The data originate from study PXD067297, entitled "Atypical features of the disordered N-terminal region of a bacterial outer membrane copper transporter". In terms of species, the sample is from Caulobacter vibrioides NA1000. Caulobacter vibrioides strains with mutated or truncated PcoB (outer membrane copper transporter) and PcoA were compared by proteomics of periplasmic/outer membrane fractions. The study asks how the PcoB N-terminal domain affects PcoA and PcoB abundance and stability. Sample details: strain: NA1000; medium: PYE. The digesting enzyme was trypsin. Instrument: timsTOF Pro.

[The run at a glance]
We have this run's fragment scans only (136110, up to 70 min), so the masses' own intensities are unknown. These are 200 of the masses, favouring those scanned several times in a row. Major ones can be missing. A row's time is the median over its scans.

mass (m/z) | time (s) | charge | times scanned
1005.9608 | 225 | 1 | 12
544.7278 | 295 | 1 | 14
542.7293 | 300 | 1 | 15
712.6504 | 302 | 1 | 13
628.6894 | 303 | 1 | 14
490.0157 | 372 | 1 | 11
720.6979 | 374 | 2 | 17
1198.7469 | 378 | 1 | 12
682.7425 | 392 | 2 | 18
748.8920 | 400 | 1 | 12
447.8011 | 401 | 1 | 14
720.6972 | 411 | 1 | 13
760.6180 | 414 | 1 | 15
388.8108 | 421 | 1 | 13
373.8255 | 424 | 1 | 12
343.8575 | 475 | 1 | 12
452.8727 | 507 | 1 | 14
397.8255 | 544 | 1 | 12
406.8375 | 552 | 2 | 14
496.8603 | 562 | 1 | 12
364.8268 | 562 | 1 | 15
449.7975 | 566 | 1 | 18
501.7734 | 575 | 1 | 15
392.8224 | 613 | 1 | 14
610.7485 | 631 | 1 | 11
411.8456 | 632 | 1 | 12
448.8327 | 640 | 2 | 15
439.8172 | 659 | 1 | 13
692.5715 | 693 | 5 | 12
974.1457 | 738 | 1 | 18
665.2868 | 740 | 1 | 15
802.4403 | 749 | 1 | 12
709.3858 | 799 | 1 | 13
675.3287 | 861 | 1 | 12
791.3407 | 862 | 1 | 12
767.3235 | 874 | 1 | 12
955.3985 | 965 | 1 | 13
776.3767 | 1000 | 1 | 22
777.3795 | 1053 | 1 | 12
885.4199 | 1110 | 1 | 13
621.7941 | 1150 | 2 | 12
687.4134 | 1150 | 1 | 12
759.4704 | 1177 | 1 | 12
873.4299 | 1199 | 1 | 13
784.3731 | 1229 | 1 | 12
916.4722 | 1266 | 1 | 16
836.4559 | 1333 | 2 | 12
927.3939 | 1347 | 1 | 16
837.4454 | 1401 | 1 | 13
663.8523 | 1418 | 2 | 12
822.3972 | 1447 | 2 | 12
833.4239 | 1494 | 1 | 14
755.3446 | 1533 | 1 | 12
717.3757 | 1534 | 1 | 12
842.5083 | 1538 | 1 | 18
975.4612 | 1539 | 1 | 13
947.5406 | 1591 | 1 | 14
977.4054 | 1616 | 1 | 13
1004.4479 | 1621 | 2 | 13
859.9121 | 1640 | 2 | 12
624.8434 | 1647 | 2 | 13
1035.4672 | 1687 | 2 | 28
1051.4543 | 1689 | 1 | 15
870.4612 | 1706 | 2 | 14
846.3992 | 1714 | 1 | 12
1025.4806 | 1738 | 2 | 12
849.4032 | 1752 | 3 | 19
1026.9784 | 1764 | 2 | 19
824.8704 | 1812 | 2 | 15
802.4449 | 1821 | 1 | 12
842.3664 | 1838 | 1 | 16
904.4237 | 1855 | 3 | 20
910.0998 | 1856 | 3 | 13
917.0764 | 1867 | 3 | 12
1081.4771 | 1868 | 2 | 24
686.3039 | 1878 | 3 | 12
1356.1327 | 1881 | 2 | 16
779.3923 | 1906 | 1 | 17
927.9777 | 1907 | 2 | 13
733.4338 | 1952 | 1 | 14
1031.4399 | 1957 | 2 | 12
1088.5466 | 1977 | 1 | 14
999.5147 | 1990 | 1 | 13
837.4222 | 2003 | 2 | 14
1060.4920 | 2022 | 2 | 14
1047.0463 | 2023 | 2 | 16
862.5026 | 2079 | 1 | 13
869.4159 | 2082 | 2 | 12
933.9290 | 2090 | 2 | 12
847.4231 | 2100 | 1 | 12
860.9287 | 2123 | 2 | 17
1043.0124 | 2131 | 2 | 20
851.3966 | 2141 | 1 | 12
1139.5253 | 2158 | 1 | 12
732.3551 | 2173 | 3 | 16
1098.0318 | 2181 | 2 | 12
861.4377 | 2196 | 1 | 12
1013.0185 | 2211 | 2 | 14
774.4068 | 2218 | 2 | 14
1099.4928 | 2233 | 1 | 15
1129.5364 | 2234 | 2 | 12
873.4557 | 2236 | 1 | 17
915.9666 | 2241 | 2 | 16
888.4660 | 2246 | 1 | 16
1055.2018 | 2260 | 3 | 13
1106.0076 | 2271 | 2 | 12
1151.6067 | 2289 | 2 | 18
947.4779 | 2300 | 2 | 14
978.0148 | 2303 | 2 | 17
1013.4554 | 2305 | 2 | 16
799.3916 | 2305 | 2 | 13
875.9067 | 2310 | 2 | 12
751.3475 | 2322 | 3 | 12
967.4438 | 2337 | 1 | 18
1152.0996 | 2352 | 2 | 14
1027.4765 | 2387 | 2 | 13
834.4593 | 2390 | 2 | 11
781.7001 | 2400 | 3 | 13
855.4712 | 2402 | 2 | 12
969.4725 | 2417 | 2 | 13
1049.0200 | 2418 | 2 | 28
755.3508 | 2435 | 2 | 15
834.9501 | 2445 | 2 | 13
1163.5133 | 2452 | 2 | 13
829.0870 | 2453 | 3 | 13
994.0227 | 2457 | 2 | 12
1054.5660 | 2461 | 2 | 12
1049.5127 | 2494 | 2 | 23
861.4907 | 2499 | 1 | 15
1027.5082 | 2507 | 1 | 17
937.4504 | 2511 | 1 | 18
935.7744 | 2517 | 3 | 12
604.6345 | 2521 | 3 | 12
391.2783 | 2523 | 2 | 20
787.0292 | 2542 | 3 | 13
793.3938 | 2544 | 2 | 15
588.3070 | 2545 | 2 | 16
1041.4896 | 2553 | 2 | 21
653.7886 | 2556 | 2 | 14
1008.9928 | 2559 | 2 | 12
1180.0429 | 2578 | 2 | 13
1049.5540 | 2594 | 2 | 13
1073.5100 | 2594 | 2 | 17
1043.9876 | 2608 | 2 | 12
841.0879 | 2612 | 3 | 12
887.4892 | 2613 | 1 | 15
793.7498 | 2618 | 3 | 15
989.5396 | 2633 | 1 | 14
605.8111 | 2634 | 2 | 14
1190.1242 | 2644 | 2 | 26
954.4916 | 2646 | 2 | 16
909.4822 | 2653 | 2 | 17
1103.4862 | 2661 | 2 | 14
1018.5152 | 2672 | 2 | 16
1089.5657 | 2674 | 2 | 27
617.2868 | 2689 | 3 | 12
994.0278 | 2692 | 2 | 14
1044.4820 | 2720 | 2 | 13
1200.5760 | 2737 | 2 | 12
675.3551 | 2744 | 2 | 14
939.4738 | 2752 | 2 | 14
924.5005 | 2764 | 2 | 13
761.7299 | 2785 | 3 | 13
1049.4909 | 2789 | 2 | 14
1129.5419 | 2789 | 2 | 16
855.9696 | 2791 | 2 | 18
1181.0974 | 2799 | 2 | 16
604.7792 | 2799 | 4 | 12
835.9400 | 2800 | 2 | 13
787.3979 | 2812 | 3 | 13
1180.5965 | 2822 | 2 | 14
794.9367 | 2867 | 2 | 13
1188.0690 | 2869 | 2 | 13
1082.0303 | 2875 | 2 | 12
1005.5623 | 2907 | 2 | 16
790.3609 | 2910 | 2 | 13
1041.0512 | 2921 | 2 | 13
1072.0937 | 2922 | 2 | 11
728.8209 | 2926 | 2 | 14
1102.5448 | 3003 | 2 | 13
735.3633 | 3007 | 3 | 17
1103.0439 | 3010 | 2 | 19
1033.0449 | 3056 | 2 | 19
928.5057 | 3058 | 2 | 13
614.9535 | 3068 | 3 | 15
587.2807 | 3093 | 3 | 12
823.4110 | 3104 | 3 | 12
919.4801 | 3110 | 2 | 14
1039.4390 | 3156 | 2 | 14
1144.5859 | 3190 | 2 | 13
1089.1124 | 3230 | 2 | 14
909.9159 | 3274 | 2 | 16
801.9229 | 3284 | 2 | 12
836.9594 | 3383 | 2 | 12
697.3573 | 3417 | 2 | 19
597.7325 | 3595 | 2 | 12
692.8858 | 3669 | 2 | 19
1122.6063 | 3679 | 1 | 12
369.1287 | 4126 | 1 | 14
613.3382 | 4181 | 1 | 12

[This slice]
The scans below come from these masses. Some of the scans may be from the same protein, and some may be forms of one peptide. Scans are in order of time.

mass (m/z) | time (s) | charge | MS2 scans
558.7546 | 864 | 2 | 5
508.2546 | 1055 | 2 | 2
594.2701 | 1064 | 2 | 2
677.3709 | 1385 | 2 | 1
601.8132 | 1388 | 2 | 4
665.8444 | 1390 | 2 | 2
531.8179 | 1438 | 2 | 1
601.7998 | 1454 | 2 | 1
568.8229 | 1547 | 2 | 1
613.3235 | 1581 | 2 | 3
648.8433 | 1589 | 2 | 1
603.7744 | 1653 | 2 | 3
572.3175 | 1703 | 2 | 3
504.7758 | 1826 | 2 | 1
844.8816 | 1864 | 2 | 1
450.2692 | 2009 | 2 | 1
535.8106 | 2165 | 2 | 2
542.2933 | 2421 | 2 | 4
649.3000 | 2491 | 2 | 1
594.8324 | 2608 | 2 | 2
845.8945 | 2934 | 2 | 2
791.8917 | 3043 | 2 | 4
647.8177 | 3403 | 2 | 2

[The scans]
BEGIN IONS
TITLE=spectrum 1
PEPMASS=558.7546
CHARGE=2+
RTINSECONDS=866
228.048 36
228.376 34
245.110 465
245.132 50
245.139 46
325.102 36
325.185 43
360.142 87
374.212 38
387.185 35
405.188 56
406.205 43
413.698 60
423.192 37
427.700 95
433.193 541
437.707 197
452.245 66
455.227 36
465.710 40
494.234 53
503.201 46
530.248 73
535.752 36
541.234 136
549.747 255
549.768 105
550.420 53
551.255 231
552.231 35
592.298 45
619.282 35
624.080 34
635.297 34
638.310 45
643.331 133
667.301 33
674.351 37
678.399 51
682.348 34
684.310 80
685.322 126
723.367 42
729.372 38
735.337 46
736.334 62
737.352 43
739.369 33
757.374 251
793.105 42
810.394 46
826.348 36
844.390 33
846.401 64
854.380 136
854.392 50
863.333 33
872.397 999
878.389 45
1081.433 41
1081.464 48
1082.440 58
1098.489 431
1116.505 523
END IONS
Matches:
1. HTGHPLNDPE 0.99
Source protein: Isoleucine--tRNA ligase (ileS, Q9AAA5)
Assigned peaks:
  872.397 b(8)
  433.193 b(4)
  1116.505 precursor
  245.110 y(2)
  549.747 precursor-H2O(2+)
  757.374 b(7)
  643.331 b(6)
  427.700 b(8)-H2O(2+)
  360.142 y(3)
  684.310 y(6)
  530.248 b(5)
  854.392 b(8)-H2O
  878.389 y(8)
  325.185 int(PLN)
  739.369 b(7)-H2O
  667.301 y(6)-NH3

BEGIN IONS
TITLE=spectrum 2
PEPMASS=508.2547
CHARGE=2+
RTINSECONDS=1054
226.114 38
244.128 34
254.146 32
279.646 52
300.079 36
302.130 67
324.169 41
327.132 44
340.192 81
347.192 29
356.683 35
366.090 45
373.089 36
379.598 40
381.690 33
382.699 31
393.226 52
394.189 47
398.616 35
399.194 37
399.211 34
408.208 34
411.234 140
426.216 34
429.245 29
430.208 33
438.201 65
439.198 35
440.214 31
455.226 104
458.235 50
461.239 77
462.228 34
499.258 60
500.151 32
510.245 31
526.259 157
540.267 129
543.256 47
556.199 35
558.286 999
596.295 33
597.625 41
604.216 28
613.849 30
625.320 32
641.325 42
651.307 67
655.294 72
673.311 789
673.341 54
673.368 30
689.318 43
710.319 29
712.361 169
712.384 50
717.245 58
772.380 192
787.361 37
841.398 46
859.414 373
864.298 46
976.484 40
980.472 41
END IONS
Matches:
1. GVSVDPNKAE 0.99
Source protein: Isoleucine--tRNA ligase (ileS, Q9AAA5)
Assigned peaks:
  558.286 y(5)
  673.311 y(6)
  859.414 y(8)
  772.380 y(7)
  411.234 int(PNKA)
  455.226 int(DPNK)
  461.239 y(4)
  655.294 y(6)-H2O
  651.307 b(7)-H2O
  279.646 y(5)(2+)
  841.398 y(8)-H2O
  244.128 b(3)
  399.211 b(8)(2+)
  426.216 b(9)-NH3(2+)
  430.208 y(8)(2+)
  440.214 b(5)-H2O
  347.192 y(3)

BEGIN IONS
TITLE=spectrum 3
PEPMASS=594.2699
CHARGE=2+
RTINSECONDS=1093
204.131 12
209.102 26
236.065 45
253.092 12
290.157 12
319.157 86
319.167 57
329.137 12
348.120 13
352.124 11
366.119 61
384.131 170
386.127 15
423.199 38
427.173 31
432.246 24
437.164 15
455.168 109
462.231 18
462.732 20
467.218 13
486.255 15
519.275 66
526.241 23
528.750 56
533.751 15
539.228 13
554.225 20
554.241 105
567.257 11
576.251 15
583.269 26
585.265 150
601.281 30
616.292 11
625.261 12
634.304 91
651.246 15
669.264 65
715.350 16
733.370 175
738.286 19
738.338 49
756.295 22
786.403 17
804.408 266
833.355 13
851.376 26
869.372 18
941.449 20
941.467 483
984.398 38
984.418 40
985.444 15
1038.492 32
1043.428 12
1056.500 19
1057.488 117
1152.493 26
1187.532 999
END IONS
Matches:
1. MDHAVDSLDGK 0.99
Source protein: Isoleucine--tRNA ligase (ileS, Q9AAA5)
Assigned peaks:
  1187.532 precursor
  941.467 y(9)
  804.408 y(8)
  733.370 y(7)
  384.131 b(3)
  585.265 precursor-H2O(2+)
  455.168 b(4)
  554.241 b(5)
  634.304 y(6)
  319.157 y(3)
  519.275 y(5)
  669.264 b(6)
  366.119 b(3)-H2O
  528.750 y(10)(2+)
  984.418 b(9)
  423.199 int(DHAV)
  1038.492 y(10)-H2O
  427.173 a(4)
  851.376 b(8)-H2O
  209.102 int(HA)
  432.246 y(4)
  526.241 a(5)
  756.295 b(7)
  462.732 y(9)-NH3(2+)
  738.286 b(7)-H2O
  1056.500 y(10)
  869.372 b(8)
  462.231 y(9)-H2O(2+)
  786.403 y(8)-H2O
  715.350 y(7)-H2O
  651.246 b(6)-H2O
  437.164 b(4)-H2O
  204.131 y(2)
  253.092 int(DH)
  616.292 y(6)-H2O

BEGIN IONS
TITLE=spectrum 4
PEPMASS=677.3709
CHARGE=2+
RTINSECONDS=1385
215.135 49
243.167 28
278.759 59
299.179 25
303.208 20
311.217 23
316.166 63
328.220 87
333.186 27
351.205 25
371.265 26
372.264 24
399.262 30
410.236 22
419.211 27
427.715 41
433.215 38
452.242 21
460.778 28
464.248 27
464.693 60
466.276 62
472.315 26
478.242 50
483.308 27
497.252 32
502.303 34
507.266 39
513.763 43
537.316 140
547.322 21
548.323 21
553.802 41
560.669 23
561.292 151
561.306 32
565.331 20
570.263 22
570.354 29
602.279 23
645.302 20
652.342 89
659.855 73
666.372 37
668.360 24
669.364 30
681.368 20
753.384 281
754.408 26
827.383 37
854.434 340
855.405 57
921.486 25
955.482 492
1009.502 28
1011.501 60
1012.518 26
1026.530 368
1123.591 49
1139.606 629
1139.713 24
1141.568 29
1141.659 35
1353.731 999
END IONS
Matches:
1. TILATTTDAYRK 0.99
Source protein: Isoleucine--tRNA ligase (ileS, Q9AAA5)
Assigned peaks:
  1353.731 precursor
  1139.606 y(10)
  955.482 y(8)
  1026.530 y(9)
  854.434 y(7)
  753.384 y(6)
  537.316 y(4)
  652.342 y(5)
  328.220 b(3)
  466.276 y(3)
  478.242 y(8)(2+)
  215.135 b(2)
  513.763 y(9)(2+)
  427.715 y(7)(2+)
  561.306 y(10)-H2O(2+)
  399.262 b(4)
  1009.502 y(9)-NH3
  419.211 y(7)-NH3(2+)
  371.265 a(4)
  668.360 precursor-H2O(2+)

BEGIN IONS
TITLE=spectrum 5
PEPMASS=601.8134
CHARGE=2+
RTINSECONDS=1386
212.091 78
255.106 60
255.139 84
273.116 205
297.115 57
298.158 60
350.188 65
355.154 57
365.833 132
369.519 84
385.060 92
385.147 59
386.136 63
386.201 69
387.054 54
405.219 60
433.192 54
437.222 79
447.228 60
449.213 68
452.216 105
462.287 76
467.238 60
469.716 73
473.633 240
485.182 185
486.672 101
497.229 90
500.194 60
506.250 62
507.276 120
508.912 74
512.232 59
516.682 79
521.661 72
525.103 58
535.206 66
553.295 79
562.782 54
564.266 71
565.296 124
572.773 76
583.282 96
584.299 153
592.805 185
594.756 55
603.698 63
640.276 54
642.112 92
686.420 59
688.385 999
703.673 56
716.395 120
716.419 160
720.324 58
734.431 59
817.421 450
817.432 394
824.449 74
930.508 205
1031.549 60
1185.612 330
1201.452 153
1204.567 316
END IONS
Matches:
1. GNTIEPQ[+0.9840]TITK 0.95
Source protein: Isoleucine--tRNA ligase (ileS, Q9AAA5)
Assigned peaks:
  688.385 y(6)
  817.432 y(7)
  273.116 b(3)
  930.508 y(8)
  592.805 precursor-H2O(2+)
  507.276 y(9)-H2O(2+)
  497.229 b(5)-H2O
  462.287 y(4)
  386.201 b(4)
  255.106 b(3)-H2O
  1031.549 y(9)

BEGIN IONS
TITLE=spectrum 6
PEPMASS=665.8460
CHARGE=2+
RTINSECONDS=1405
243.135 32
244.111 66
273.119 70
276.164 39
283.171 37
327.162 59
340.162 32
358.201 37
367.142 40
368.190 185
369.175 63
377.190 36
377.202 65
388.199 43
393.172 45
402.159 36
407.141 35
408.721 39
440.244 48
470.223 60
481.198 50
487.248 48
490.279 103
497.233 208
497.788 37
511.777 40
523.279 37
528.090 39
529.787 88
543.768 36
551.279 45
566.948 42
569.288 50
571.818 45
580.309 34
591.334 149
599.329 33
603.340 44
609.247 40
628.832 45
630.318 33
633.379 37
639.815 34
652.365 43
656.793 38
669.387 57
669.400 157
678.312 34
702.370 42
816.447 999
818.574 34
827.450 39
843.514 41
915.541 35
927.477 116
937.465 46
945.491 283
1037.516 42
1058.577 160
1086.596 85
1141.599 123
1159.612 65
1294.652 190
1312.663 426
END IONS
Relative to scan 5, the neutral mass is about 128.07 Da heavier. Shared peaks include scan 5's b(3). Shifted by that mass: scan 5's y(6) to 816.447 (y(7) here), y(7) to 945.491 (y(8) here), y(8) to 1058.577 (y(9) here), y(9) to 1159.612 (y(10) here).
Matches:
1. GNTIEPQTITKE 0.99
Source protein: Isoleucine--tRNA ligase (ileS, Q9AAA5)
Assigned peaks:
  816.447 y(7)
  945.491 y(8)
  497.233 b(5)-H2O
  368.190 b(4)-H2O
  1058.577 y(9)
  591.334 y(5)
  1141.599 y(10)-H2O
  927.477 y(8)-H2O
  490.279 y(4)
  529.787 y(9)(2+)
  273.119 b(3)
  377.202 y(3)
  1159.612 y(10)
  369.175 b(4)-NH3
  669.387 int(PQTITK)
  937.465 b(9)-NH3
  628.832 y(11)-NH3(2+)
  1037.516 b(10)-H2O
  702.370 y(6)-NH3
  408.721 y(7)(2+)
  580.309 y(10)(2+)
  243.135 int(IE)

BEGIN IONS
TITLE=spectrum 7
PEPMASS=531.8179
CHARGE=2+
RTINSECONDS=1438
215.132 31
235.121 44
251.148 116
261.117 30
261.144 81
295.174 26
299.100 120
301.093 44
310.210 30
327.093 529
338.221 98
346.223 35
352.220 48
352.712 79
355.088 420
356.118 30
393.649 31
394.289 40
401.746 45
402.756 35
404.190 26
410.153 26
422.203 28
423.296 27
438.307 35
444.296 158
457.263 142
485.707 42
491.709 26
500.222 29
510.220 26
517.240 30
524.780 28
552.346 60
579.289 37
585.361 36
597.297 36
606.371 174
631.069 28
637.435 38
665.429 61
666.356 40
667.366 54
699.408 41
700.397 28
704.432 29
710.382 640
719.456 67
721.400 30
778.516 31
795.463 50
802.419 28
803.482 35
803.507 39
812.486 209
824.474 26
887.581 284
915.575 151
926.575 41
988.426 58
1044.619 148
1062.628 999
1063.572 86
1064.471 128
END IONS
Matches:
1. HLINKPVIE 0.99
Source protein: Gluconate 2-dehydrogenase (CCNA_02230, A0A0H3C9W1)
Assigned peaks:
  1062.628 precursor
  887.581 a(8)
  812.486 y(7)
  606.371 b(5)
  915.575 b(8)
  457.263 y(4)
  251.148 b(2)
  261.144 y(2)
  795.463 y(7)-NH3
  352.220 b(6)(2+)
  401.746 b(7)(2+)
  699.408 y(6)
  585.361 y(5)
  346.223 b(3)-H2O
  295.174 b(5)-NH3(2+)

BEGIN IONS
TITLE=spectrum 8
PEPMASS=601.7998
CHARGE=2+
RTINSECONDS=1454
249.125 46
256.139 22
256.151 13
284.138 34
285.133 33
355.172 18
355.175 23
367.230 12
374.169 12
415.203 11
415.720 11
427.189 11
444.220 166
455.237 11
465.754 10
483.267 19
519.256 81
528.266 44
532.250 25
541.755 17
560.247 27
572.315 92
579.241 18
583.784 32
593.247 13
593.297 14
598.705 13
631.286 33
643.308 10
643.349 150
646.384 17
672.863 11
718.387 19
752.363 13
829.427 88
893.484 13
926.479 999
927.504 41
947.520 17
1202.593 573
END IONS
Matches:
1. FEPWAKPGDR 0.99
Source protein: Isoleucine--tRNA ligase (ileS, Q9AAA5)
Assigned peaks:
  926.479 y(8)
  1202.593 precursor
  444.220 y(4)
  643.349 y(6)
  572.315 y(5)
  829.427 y(7)
  519.256 y(9)-H2O(2+)
  249.125 a(2)
  528.266 y(9)(2+)
  284.138 int(PW)
  631.286 b(5)
  560.247 b(4)
  532.250 a(4)
  355.175 int(PWA)
  483.267 int(PWAK)
  374.169 b(3)
  427.189 y(4)-NH3

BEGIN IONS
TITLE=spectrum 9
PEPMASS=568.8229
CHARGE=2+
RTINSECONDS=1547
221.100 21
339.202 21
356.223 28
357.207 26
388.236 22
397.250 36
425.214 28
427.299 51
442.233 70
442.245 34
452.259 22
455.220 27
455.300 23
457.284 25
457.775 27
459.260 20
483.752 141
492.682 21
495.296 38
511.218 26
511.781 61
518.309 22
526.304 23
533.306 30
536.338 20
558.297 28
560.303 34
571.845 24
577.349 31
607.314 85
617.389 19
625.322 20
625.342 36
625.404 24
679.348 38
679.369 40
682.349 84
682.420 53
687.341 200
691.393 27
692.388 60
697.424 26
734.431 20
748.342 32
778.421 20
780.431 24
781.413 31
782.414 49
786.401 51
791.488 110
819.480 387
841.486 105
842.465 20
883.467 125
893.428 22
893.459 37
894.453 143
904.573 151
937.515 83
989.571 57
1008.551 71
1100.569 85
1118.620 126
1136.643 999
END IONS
Matches:
1. KAGVVGLGHIGE 0.99
Source protein: Gluconate 2-dehydrogenase (CCNA_02230, A0A0H3C9W1)
Assigned peaks:
  1136.643 precursor
  819.480 b(9)
  791.488 a(9)
  607.314 y(6)-H2O
  682.349 y(7)
  937.515 y(10)
  1008.551 y(11)
  989.571 b(11)
  682.420 b(8)
  427.299 a(5)
  495.296 b(11)(2+)
  560.303 precursor-NH3(2+)
  781.413 y(8)
  356.223 b(4)
  455.220 y(4)
  457.775 b(10)-H2O(2+)
  625.404 b(7)
  455.300 b(5)
  339.202 b(4)-NH3
  625.322 y(6)

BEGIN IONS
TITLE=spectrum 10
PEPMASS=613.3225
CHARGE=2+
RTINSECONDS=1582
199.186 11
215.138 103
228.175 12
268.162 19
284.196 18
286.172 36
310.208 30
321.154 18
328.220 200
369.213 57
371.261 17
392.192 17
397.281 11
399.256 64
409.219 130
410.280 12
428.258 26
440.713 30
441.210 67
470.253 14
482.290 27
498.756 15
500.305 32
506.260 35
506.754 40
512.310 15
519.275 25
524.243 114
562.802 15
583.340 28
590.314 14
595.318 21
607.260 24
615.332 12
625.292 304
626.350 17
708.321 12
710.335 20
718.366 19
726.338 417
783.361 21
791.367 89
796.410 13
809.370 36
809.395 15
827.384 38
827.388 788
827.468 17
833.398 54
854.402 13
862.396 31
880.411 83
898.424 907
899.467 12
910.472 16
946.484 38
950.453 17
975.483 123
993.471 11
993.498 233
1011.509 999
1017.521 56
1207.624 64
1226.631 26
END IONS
Relative to scan 4, the neutral mass is about 128.10 Da lighter. The peaks in common include scan 4's b(2), b(3) and b(4). Moved by the same mass: that scan's y(4) to 409.219 (y(3) here), y(5) to 524.243 (y(4) here), y(6) to 625.292 (y(5) here), y(7) to 726.338 (y(6) here), y(8) to 827.388 (y(7) here).
Matches:
1. TILATTTDAYR 0.99
Source protein: Isoleucine--tRNA ligase (ileS, Q9AAA5)
Assigned peaks:
  1011.509 y(9)
  898.424 y(8)
  827.388 y(7)
  726.338 y(6)
  625.292 y(5)
  993.498 y(9)-H2O
  328.220 b(3)
  409.219 y(3)
  524.243 y(4)
  215.138 b(2)
  880.411 y(8)-H2O
  399.256 b(4)
  809.370 y(7)-H2O
  506.260 y(9)(2+)
  500.305 b(5)
  310.208 b(3)-H2O
  440.713 y(8)-H2O(2+)
  583.340 b(6)-H2O
  482.290 b(5)-H2O
  321.154 y(2)-NH3
  371.261 a(4)
  392.192 y(3)-NH3
  562.802 y(10)(2+)
  708.321 y(6)-H2O

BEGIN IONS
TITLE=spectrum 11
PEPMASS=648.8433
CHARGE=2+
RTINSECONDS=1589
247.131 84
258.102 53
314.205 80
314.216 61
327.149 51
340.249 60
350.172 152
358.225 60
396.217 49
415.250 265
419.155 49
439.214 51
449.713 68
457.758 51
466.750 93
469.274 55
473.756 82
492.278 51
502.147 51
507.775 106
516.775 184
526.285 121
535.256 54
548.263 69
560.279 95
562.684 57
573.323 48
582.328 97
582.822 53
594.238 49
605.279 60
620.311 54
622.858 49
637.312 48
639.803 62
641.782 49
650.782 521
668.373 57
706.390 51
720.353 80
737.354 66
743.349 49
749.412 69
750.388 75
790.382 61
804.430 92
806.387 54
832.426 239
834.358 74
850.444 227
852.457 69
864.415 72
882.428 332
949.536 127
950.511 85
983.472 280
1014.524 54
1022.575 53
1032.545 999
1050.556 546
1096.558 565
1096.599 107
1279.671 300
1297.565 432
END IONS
Matches:
1. TVLTPHTAGATLD 0.75
2. none of these 0.25
Source protein: Gluconate 2-dehydrogenase (CCNA_02230, A0A0H3C9W1), if the peptide is right
Assigned peaks:
  1032.545 b(11)-H2O
  1096.558 y(11)
  1050.556 b(11)
  882.428 y(9)
  983.472 y(10)
  415.250 b(4)
  516.775 b(11)-H2O(2+)
  582.328 b(12)(2+)
  247.131 y(2)
  314.205 b(3)
  864.415 y(9)-H2O
  535.256 int(PHTAGA)
  573.323 b(12)-H2O(2+)

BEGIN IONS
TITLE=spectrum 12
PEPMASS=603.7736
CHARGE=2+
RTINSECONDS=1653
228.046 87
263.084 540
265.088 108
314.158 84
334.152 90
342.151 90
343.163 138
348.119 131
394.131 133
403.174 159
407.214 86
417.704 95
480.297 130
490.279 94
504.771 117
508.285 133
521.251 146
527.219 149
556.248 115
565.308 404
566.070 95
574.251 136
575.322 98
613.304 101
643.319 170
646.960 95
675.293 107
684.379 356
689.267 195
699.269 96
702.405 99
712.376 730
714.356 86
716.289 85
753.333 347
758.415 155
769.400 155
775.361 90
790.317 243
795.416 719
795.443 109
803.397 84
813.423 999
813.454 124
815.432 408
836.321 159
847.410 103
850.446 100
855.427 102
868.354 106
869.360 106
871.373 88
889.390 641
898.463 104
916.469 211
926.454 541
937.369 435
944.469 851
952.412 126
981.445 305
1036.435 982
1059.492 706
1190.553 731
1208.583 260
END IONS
Matches:
1. AVVTHGFTMDE 0.99
Source protein: Isoleucine--tRNA ligase (ileS, Q9AAA5)
Assigned peaks:
  813.423 b(8)
  1036.435 y(9)
  944.469 b(9)
  712.376 b(7)
  795.416 b(8)-H2O
  1059.492 b(10)
  926.454 b(9)-H2O
  263.084 y(2)
  937.369 y(8)
  565.308 b(6)
  684.379 a(7)
  916.469 a(9)
  836.321 y(7)
  394.131 y(3)
  508.285 b(5)
  348.119 int(TMD)
  699.269 y(6)
  490.279 b(5)-H2O
  407.214 b(8)(2+)

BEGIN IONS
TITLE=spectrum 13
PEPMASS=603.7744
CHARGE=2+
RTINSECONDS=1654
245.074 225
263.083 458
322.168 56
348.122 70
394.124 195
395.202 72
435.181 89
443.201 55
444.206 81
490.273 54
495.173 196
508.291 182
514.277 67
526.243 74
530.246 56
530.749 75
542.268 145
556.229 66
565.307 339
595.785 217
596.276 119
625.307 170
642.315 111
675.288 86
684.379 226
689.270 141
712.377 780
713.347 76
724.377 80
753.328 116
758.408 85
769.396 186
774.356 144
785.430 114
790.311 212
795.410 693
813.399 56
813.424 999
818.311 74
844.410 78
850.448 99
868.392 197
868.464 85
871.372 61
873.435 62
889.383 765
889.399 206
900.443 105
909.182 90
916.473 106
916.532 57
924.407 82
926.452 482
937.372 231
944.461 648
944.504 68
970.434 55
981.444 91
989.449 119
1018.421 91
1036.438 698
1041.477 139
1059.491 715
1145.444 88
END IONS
Same precursor as scan 12 and at about the same time. Shared peaks include scan 12's b(7), b(8), b(9), b(10), y(2), y(3), y(8) and y(9).
Matches:
1. AVVTHGFTMDE 0.99
Source protein: Isoleucine--tRNA ligase (ileS, Q9AAA5)
Assigned peaks:
  813.424 b(8)
  712.377 b(7)
  1059.491 b(10)
  1036.438 y(9)
  795.410 b(8)-H2O
  944.461 b(9)
  926.452 b(9)-H2O
  263.083 y(2)
  565.307 b(6)
  937.372 y(8)
  684.379 a(7)
  245.074 y(2)-H2O
  495.173 y(4)
  394.124 y(3)
  508.291 b(5)
  1041.477 b(10)-H2O
  785.430 a(8)
  916.473 a(9)
  1018.421 y(9)-H2O
  818.311 y(7)-H2O
  395.202 int(VTHG)
  348.122 int(TMD)
  530.246 b(10)(2+)
  443.201 int(THGF)
  490.273 b(5)-H2O

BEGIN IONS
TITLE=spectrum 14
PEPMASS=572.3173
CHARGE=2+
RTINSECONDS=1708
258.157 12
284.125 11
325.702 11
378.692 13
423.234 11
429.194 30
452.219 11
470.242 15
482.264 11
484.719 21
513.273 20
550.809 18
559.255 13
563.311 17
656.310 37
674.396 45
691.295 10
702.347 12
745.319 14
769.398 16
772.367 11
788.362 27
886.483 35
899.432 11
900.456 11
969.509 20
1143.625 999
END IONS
Matches:
1. TRPDWLISR 0.99
Source protein: Isoleucine--tRNA ligase (ileS, Q9AAA5)
Assigned peaks:
  1143.625 precursor
  674.396 y(5)
  656.310 b(5)
  886.483 y(7)
  513.273 y(8)-NH3(2+)
  969.509 b(8)
  563.311 precursor-H2O(2+)
  769.398 b(6)
  470.242 b(4)
  258.157 b(2)
  452.219 b(4)-H2O

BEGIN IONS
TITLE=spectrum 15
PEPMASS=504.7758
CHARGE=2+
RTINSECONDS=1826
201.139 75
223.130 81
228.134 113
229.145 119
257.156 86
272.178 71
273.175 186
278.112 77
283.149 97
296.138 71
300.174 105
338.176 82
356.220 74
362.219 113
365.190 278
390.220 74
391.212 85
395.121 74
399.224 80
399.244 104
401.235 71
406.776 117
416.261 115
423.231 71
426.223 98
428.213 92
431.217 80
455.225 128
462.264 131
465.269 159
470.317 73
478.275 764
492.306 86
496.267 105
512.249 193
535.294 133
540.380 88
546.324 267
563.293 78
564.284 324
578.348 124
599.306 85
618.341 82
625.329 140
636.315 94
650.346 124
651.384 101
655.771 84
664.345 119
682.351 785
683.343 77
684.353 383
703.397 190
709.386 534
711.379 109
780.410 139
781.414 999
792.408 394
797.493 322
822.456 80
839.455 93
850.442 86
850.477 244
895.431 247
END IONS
Relative to scan 9, this peptide measures about 128.09 Da lighter. The peaks in common include that scan's y(4), y(6), y(7) and y(8). Shifted by that mass: that scan's b(4) to 228.134 (b(3) here).
Matches:
1. AGVVGLGHIGE 0.99
Source protein: Gluconate 2-dehydrogenase (CCNA_02230, A0A0H3C9W1)
Assigned peaks:
  781.414 y(8)
  682.351 y(7)
  365.190 int(GLGH)
  512.249 y(5)
  625.329 y(6)
  455.225 y(4)
  664.345 y(7)-H2O
  228.134 b(3)
  496.267 precursor-NH3(2+)
  391.212 y(8)(2+)

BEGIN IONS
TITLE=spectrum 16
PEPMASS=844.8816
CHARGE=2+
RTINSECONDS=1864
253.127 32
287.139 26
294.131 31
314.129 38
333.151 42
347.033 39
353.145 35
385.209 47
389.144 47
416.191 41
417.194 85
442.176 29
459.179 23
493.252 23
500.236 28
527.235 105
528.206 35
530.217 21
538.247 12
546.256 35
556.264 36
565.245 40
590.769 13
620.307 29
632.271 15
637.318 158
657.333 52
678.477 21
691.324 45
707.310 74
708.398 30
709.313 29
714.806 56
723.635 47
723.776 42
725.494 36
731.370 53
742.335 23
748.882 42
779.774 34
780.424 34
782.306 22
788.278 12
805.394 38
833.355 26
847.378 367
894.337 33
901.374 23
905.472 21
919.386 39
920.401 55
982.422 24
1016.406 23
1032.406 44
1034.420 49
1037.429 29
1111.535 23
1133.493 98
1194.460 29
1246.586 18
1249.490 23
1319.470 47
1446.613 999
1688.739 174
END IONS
Matches:
1. EIPDTVDPDGAYYPH 0.90
Source protein: Isoleucine--tRNA ligase (ileS, Q9AAA5)
Assigned peaks:
  1446.613 y(13)
  1688.739 precursor
  637.318 b(6)-H2O
  1133.493 y(10)
  707.310 y(6)
  714.806 y(13)-H2O(2+)
  1034.420 y(9)
  416.191 y(3)
  919.386 y(8)
  556.264 b(5)
  253.127 y(2)
  982.422 b(9)
  901.374 y(8)-H2O
  1016.406 y(9)-H2O
  538.247 b(5)-H2O

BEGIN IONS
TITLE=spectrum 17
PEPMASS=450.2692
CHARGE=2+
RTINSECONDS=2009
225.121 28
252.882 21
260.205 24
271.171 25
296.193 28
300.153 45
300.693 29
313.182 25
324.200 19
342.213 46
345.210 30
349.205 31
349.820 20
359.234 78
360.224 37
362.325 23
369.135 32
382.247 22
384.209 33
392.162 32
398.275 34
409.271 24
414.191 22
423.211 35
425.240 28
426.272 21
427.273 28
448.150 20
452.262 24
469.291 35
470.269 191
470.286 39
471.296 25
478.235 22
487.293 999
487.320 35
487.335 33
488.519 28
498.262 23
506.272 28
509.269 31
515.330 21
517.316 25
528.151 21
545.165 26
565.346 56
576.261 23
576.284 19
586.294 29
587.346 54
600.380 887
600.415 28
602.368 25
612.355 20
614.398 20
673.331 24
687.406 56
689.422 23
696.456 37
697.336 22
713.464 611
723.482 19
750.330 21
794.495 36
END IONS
Matches:
1. DALIQALR 0.95
Source protein: Gluconate 2-dehydrogenase (CCNA_02230, A0A0H3C9W1)
Assigned peaks:
  487.293 y(4)
  600.380 y(5)
  713.464 y(6)
  470.269 y(4)-NH3
  359.234 y(3)
  342.213 y(3)-NH3
  300.153 b(3)
  300.693 y(5)(2+)
  271.171 y(2)-NH3

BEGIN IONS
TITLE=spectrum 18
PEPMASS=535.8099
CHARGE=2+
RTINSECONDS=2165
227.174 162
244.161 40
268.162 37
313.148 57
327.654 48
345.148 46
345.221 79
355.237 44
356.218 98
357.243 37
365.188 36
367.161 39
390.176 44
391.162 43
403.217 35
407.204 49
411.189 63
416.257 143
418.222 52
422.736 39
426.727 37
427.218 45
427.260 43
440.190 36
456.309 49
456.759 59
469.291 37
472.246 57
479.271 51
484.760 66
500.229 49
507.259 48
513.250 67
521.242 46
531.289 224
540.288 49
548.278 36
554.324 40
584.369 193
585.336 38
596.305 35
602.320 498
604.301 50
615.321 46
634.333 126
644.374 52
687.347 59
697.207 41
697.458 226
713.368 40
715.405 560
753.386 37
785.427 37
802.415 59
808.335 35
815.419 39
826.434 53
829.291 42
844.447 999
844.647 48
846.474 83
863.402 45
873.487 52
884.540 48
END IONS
Matches: unidentified

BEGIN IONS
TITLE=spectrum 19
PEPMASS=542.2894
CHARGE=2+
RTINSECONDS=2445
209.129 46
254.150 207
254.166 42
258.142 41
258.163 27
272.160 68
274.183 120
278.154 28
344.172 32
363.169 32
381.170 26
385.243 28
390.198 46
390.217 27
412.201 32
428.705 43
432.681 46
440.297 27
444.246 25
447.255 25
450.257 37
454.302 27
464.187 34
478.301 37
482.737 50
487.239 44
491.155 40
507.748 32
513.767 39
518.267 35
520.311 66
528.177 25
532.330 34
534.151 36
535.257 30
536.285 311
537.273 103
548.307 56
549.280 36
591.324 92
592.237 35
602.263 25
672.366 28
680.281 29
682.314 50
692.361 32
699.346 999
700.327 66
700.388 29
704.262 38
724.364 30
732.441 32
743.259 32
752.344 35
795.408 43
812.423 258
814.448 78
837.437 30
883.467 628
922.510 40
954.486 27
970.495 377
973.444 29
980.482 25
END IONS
Matches:
1. LSALYFDVR 0.99
Source protein: Isoleucine--tRNA ligase (ileS, Q9AAA5)
Assigned peaks:
  699.346 y(5)
  883.467 y(7)
  970.495 y(8)
  536.285 y(4)
  812.423 y(6)
  254.150 b(3)-H2O
  274.183 y(2)
  272.160 b(3)
  520.311 a(5)
  548.307 b(5)
  682.314 y(5)-NH3
  795.408 y(6)-NH3
  518.267 y(4)-H2O
  385.243 b(4)

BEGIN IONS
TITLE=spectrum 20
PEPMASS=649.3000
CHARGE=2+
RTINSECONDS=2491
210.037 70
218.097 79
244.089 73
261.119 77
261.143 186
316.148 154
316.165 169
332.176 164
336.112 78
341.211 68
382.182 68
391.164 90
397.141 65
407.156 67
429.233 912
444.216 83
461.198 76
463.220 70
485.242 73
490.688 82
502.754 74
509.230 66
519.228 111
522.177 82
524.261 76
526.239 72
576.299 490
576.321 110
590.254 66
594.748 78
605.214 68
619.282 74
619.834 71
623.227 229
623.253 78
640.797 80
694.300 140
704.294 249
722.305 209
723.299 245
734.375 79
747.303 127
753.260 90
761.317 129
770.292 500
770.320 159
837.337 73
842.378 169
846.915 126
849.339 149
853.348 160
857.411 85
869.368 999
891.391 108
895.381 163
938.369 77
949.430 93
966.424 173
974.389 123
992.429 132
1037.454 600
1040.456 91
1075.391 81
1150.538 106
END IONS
Matches:
1. VTDYDQFPALE 0.99
Source protein: Isoleucine--tRNA ligase (ileS, Q9AAA5)
Assigned peaks:
  869.368 b(7)
  429.233 y(4)
  1037.454 b(9)
  576.299 y(5)
  704.294 b(6)-H2O
  722.305 b(6)
  261.143 y(2)
  966.424 b(8)
  316.165 int(FPA)
  332.176 y(3)
  316.148 b(3)
  694.300 a(6)
  1150.538 b(10)
  640.797 precursor-NH3(2+)
  461.198 b(4)-H2O
  407.156 int(YDQ)

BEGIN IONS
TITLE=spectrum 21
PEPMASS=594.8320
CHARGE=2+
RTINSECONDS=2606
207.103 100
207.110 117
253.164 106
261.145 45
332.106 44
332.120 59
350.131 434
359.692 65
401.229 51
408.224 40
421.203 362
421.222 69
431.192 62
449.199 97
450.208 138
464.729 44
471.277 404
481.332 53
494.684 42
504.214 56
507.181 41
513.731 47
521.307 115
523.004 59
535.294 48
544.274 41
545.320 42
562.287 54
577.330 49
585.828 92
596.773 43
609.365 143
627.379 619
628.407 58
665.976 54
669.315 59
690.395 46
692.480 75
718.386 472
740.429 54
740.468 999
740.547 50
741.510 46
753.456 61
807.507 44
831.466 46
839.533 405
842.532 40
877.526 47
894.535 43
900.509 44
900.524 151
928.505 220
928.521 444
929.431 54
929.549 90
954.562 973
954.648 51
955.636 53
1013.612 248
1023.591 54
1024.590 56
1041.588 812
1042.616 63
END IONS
Matches:
1. FSDVIRPLIE 0.99
Source protein: Isoleucine--tRNA ligase (ileS, Q9AAA5)
Assigned peaks:
  740.468 y(6)
  954.562 y(8)
  1041.588 y(9)
  627.379 y(5)
  718.386 b(6)
  928.521 b(8)
  350.131 b(3)
  839.533 y(7)
  471.277 y(4)
  421.203 a(4)
  900.524 a(8)
  609.365 y(5)-H2O
  207.110 a(2)
  521.307 b(9)(2+)
  449.199 b(4)
  585.828 precursor-H2O(2+)
  359.692 b(6)(2+)
  431.192 b(4)-H2O
  332.120 b(3)-H2O
  1024.590 b(9)-NH3
  1023.591 b(9)-H2O
  562.287 b(5)
  690.395 a(6)
  261.145 y(2)
  544.274 b(5)-H2O
  408.224 b(7)(2+)

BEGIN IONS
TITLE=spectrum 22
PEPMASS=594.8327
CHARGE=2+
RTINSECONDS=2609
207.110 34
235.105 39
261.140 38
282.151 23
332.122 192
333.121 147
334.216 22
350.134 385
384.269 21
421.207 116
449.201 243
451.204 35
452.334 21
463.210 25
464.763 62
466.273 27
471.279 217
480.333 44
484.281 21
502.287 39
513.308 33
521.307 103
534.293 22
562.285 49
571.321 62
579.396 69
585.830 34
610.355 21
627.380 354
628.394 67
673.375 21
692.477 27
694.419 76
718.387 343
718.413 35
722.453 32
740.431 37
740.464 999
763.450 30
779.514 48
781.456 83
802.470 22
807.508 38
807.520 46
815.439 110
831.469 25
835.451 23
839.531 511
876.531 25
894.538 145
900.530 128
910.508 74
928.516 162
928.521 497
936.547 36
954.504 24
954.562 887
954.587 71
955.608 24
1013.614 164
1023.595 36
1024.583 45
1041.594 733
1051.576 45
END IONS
The same precursor as scan 21 and at about the same time. Shared peaks include that scan's b(8), b(9)(2+), y(2), y(4), y(5), y(6), y(7) and y(8).
Matches:
1. FSDVIRPLIE 0.99
Source protein: Isoleucine--tRNA ligase (ileS, Q9AAA5)
Assigned peaks:
  740.464 y(6)
  954.562 y(8)
  1041.594 b(9)
  839.531 y(7)
  928.521 b(8)
  350.134 b(3)
  627.380 y(5)
  718.387 b(6)
  449.201 b(4)
  471.279 y(4)
  332.122 b(3)-H2O
  1013.614 a(9)
  900.530 a(8)
  421.207 a(4)
  815.439 b(7)
  521.307 b(9)(2+)
  910.508 b(8)-H2O
  464.763 b(8)(2+)
  562.285 b(5)
  1024.583 b(9)-NH3
  235.105 b(2)
  261.140 y(2)
  936.547 y(8)-H2O
  1023.595 b(9)-H2O
  207.110 a(2)
  585.830 precursor-H2O(2+)
  722.453 y(6)-H2O
  534.293 a(5)
  610.355 y(5)-NH3

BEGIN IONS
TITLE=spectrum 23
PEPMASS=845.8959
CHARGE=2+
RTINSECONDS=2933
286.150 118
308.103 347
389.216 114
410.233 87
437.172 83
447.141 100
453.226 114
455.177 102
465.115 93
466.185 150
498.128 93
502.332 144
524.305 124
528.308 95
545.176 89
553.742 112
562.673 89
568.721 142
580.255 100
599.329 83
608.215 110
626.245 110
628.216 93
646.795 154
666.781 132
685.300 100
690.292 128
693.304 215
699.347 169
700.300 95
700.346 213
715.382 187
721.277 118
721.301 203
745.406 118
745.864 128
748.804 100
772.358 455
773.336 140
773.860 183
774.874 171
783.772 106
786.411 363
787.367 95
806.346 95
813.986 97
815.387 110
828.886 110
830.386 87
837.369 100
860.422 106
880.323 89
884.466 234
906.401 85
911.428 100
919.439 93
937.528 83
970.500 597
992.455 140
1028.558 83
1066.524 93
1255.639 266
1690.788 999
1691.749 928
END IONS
Relative to scan 19, the neutral mass is about 607.21 Da heavier. The peaks in common include scan 19's y(5) and y(8). Moved by the same mass: that scan's b(4) to 992.455 (b(9) here).
Matches:
1. FC[+57.0215]QGDLSALYFDVR 0.99
Source protein: Isoleucine--tRNA ligase (ileS, Q9AAA5)
Assigned peaks:
  1690.788 precursor
  970.500 y(8)
  772.358 y(13)(2+)
  308.103 b(2)
  1255.639 y(11)
  693.304 a(6)
  721.301 b(6)
  699.347 y(5)
  992.455 b(9)
  389.216 y(3)
  608.215 b(5)

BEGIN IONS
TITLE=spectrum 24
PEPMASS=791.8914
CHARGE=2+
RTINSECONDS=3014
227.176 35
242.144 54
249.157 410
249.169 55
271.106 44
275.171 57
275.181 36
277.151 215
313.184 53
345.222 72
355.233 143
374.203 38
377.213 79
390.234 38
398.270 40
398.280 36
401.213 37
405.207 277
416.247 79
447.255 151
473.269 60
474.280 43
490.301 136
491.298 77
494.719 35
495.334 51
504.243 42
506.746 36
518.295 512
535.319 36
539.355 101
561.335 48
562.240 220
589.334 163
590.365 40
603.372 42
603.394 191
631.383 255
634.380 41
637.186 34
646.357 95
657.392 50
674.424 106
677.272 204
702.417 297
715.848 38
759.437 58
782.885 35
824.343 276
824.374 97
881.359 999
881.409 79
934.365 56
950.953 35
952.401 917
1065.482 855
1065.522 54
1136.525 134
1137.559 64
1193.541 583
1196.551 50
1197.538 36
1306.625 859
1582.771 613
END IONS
Matches:
1. YLLGALAGFDEEER 0.99
Source protein: Isoleucine--tRNA ligase (ileS, Q9AAA5)
Assigned peaks:
  881.359 y(7)
  952.401 y(8)
  1306.625 y(12)
  1065.482 y(9)
  1582.771 precursor
  1193.541 y(11)
  518.295 b(5)
  249.157 a(2)
  702.417 b(7)
  824.343 y(6)
  631.383 b(6)
  562.240 y(4)
  277.151 b(2)
  677.272 y(5)
  447.255 b(4)
  355.233 int(LLGA)
  490.301 a(5)
  1136.525 y(10)
  674.424 a(7)
  759.437 b(8)
  313.184 int(GALA)
  390.234 b(3)
  227.176 int(LL)
  782.885 precursor-H2O(2+)

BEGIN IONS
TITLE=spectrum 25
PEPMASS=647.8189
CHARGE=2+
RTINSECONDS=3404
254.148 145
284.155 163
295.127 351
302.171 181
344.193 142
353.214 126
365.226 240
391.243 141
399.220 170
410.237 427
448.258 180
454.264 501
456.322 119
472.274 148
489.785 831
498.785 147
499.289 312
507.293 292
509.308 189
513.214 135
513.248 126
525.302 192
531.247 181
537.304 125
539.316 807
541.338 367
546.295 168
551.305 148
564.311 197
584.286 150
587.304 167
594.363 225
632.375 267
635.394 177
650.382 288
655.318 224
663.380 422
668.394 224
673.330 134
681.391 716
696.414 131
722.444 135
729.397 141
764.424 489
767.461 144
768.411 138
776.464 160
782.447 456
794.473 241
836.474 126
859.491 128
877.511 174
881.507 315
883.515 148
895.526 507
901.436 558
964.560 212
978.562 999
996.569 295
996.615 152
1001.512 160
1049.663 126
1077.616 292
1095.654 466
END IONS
Matches:
1. AGTLGMAALDVFE 0.75
2. none of these 0.25
Source protein: Gluconate 2-dehydrogenase (CCNA_02230, A0A0H3C9W1), if the peptide is right
Assigned peaks:
  901.436 b(10)
  295.127 y(2)
  655.318 b(8)-H2O
  584.286 b(7)-H2O
  768.411 b(9)-H2O
  673.330 b(8)
  513.248 b(6)-H2O

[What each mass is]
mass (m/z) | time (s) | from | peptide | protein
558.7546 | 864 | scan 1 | HTGHPLNDPE | ileS
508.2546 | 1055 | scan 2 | GVSVDPNKAE | ileS
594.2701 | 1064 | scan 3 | MDHAVDSLDGK | ileS
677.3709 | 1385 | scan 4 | TILATTTDAYRK | ileS
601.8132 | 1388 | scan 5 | GNTIEPQ[+0.9840]TITK | ileS
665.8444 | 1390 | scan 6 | GNTIEPQTITKE | ileS
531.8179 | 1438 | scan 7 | HLINKPVIE | Gluconate 2-dehydrogenase (A0A0H3C9W1)
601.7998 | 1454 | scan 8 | FEPWAKPGDR | ileS
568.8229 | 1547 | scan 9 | KAGVVGLGHIGE | Gluconate 2-dehydrogenase (A0A0H3C9W1)
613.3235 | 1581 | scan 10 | TILATTTDAYR | ileS
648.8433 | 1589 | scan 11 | TVLTPHTAGATLD (uncertain) | Gluconate 2-dehydrogenase (A0A0H3C9W1), if the peptide is right
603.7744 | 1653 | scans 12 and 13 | AVVTHGFTMDE | ileS
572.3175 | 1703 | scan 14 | TRPDWLISR | ileS
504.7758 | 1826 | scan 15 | AGVVGLGHIGE | Gluconate 2-dehydrogenase (A0A0H3C9W1)
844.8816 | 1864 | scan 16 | EIPDTVDPDGAYYPH | ileS
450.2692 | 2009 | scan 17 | DALIQALR | Gluconate 2-dehydrogenase (A0A0H3C9W1)
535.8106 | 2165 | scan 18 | unassigned | -
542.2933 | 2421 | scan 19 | LSALYFDVR | ileS
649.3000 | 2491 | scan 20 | VTDYDQFPALE | ileS
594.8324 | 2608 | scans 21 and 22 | FSDVIRPLIE | ileS
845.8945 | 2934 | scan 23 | FC[+57.0215]QGDLSALYFDVR | ileS
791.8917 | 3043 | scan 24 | YLLGALAGFDEEER | ileS
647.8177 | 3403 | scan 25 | AGTLGMAALDVFE (uncertain) | Gluconate 2-dehydrogenase (A0A0H3C9W1), if the peptide is right

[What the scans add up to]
- Scans 1, 2, 3, 4, 5, 6, 8, 10, 12, 13, 14, 16, 19, 20, 21, 22, 23 and 24: 16 peptides of Isoleucine--tRNA ligase (ileS, Q9AAA5). These scans cover residues 281-290, 376-390, 459-469, 499-507, 522-531, 628-638, 648-659, 683-694, 701-725, 748-771 and 921-930 of its 969 residues.
- Scans 7, 9, 15 and 17: 4 peptides of Gluconate 2-dehydrogenase (CCNA_02230, A0A0H3C9W1). These scans cover residues 152-163, 216-224 and 244-251 of its 319 residues. Scans 11 and 25 may belong here too.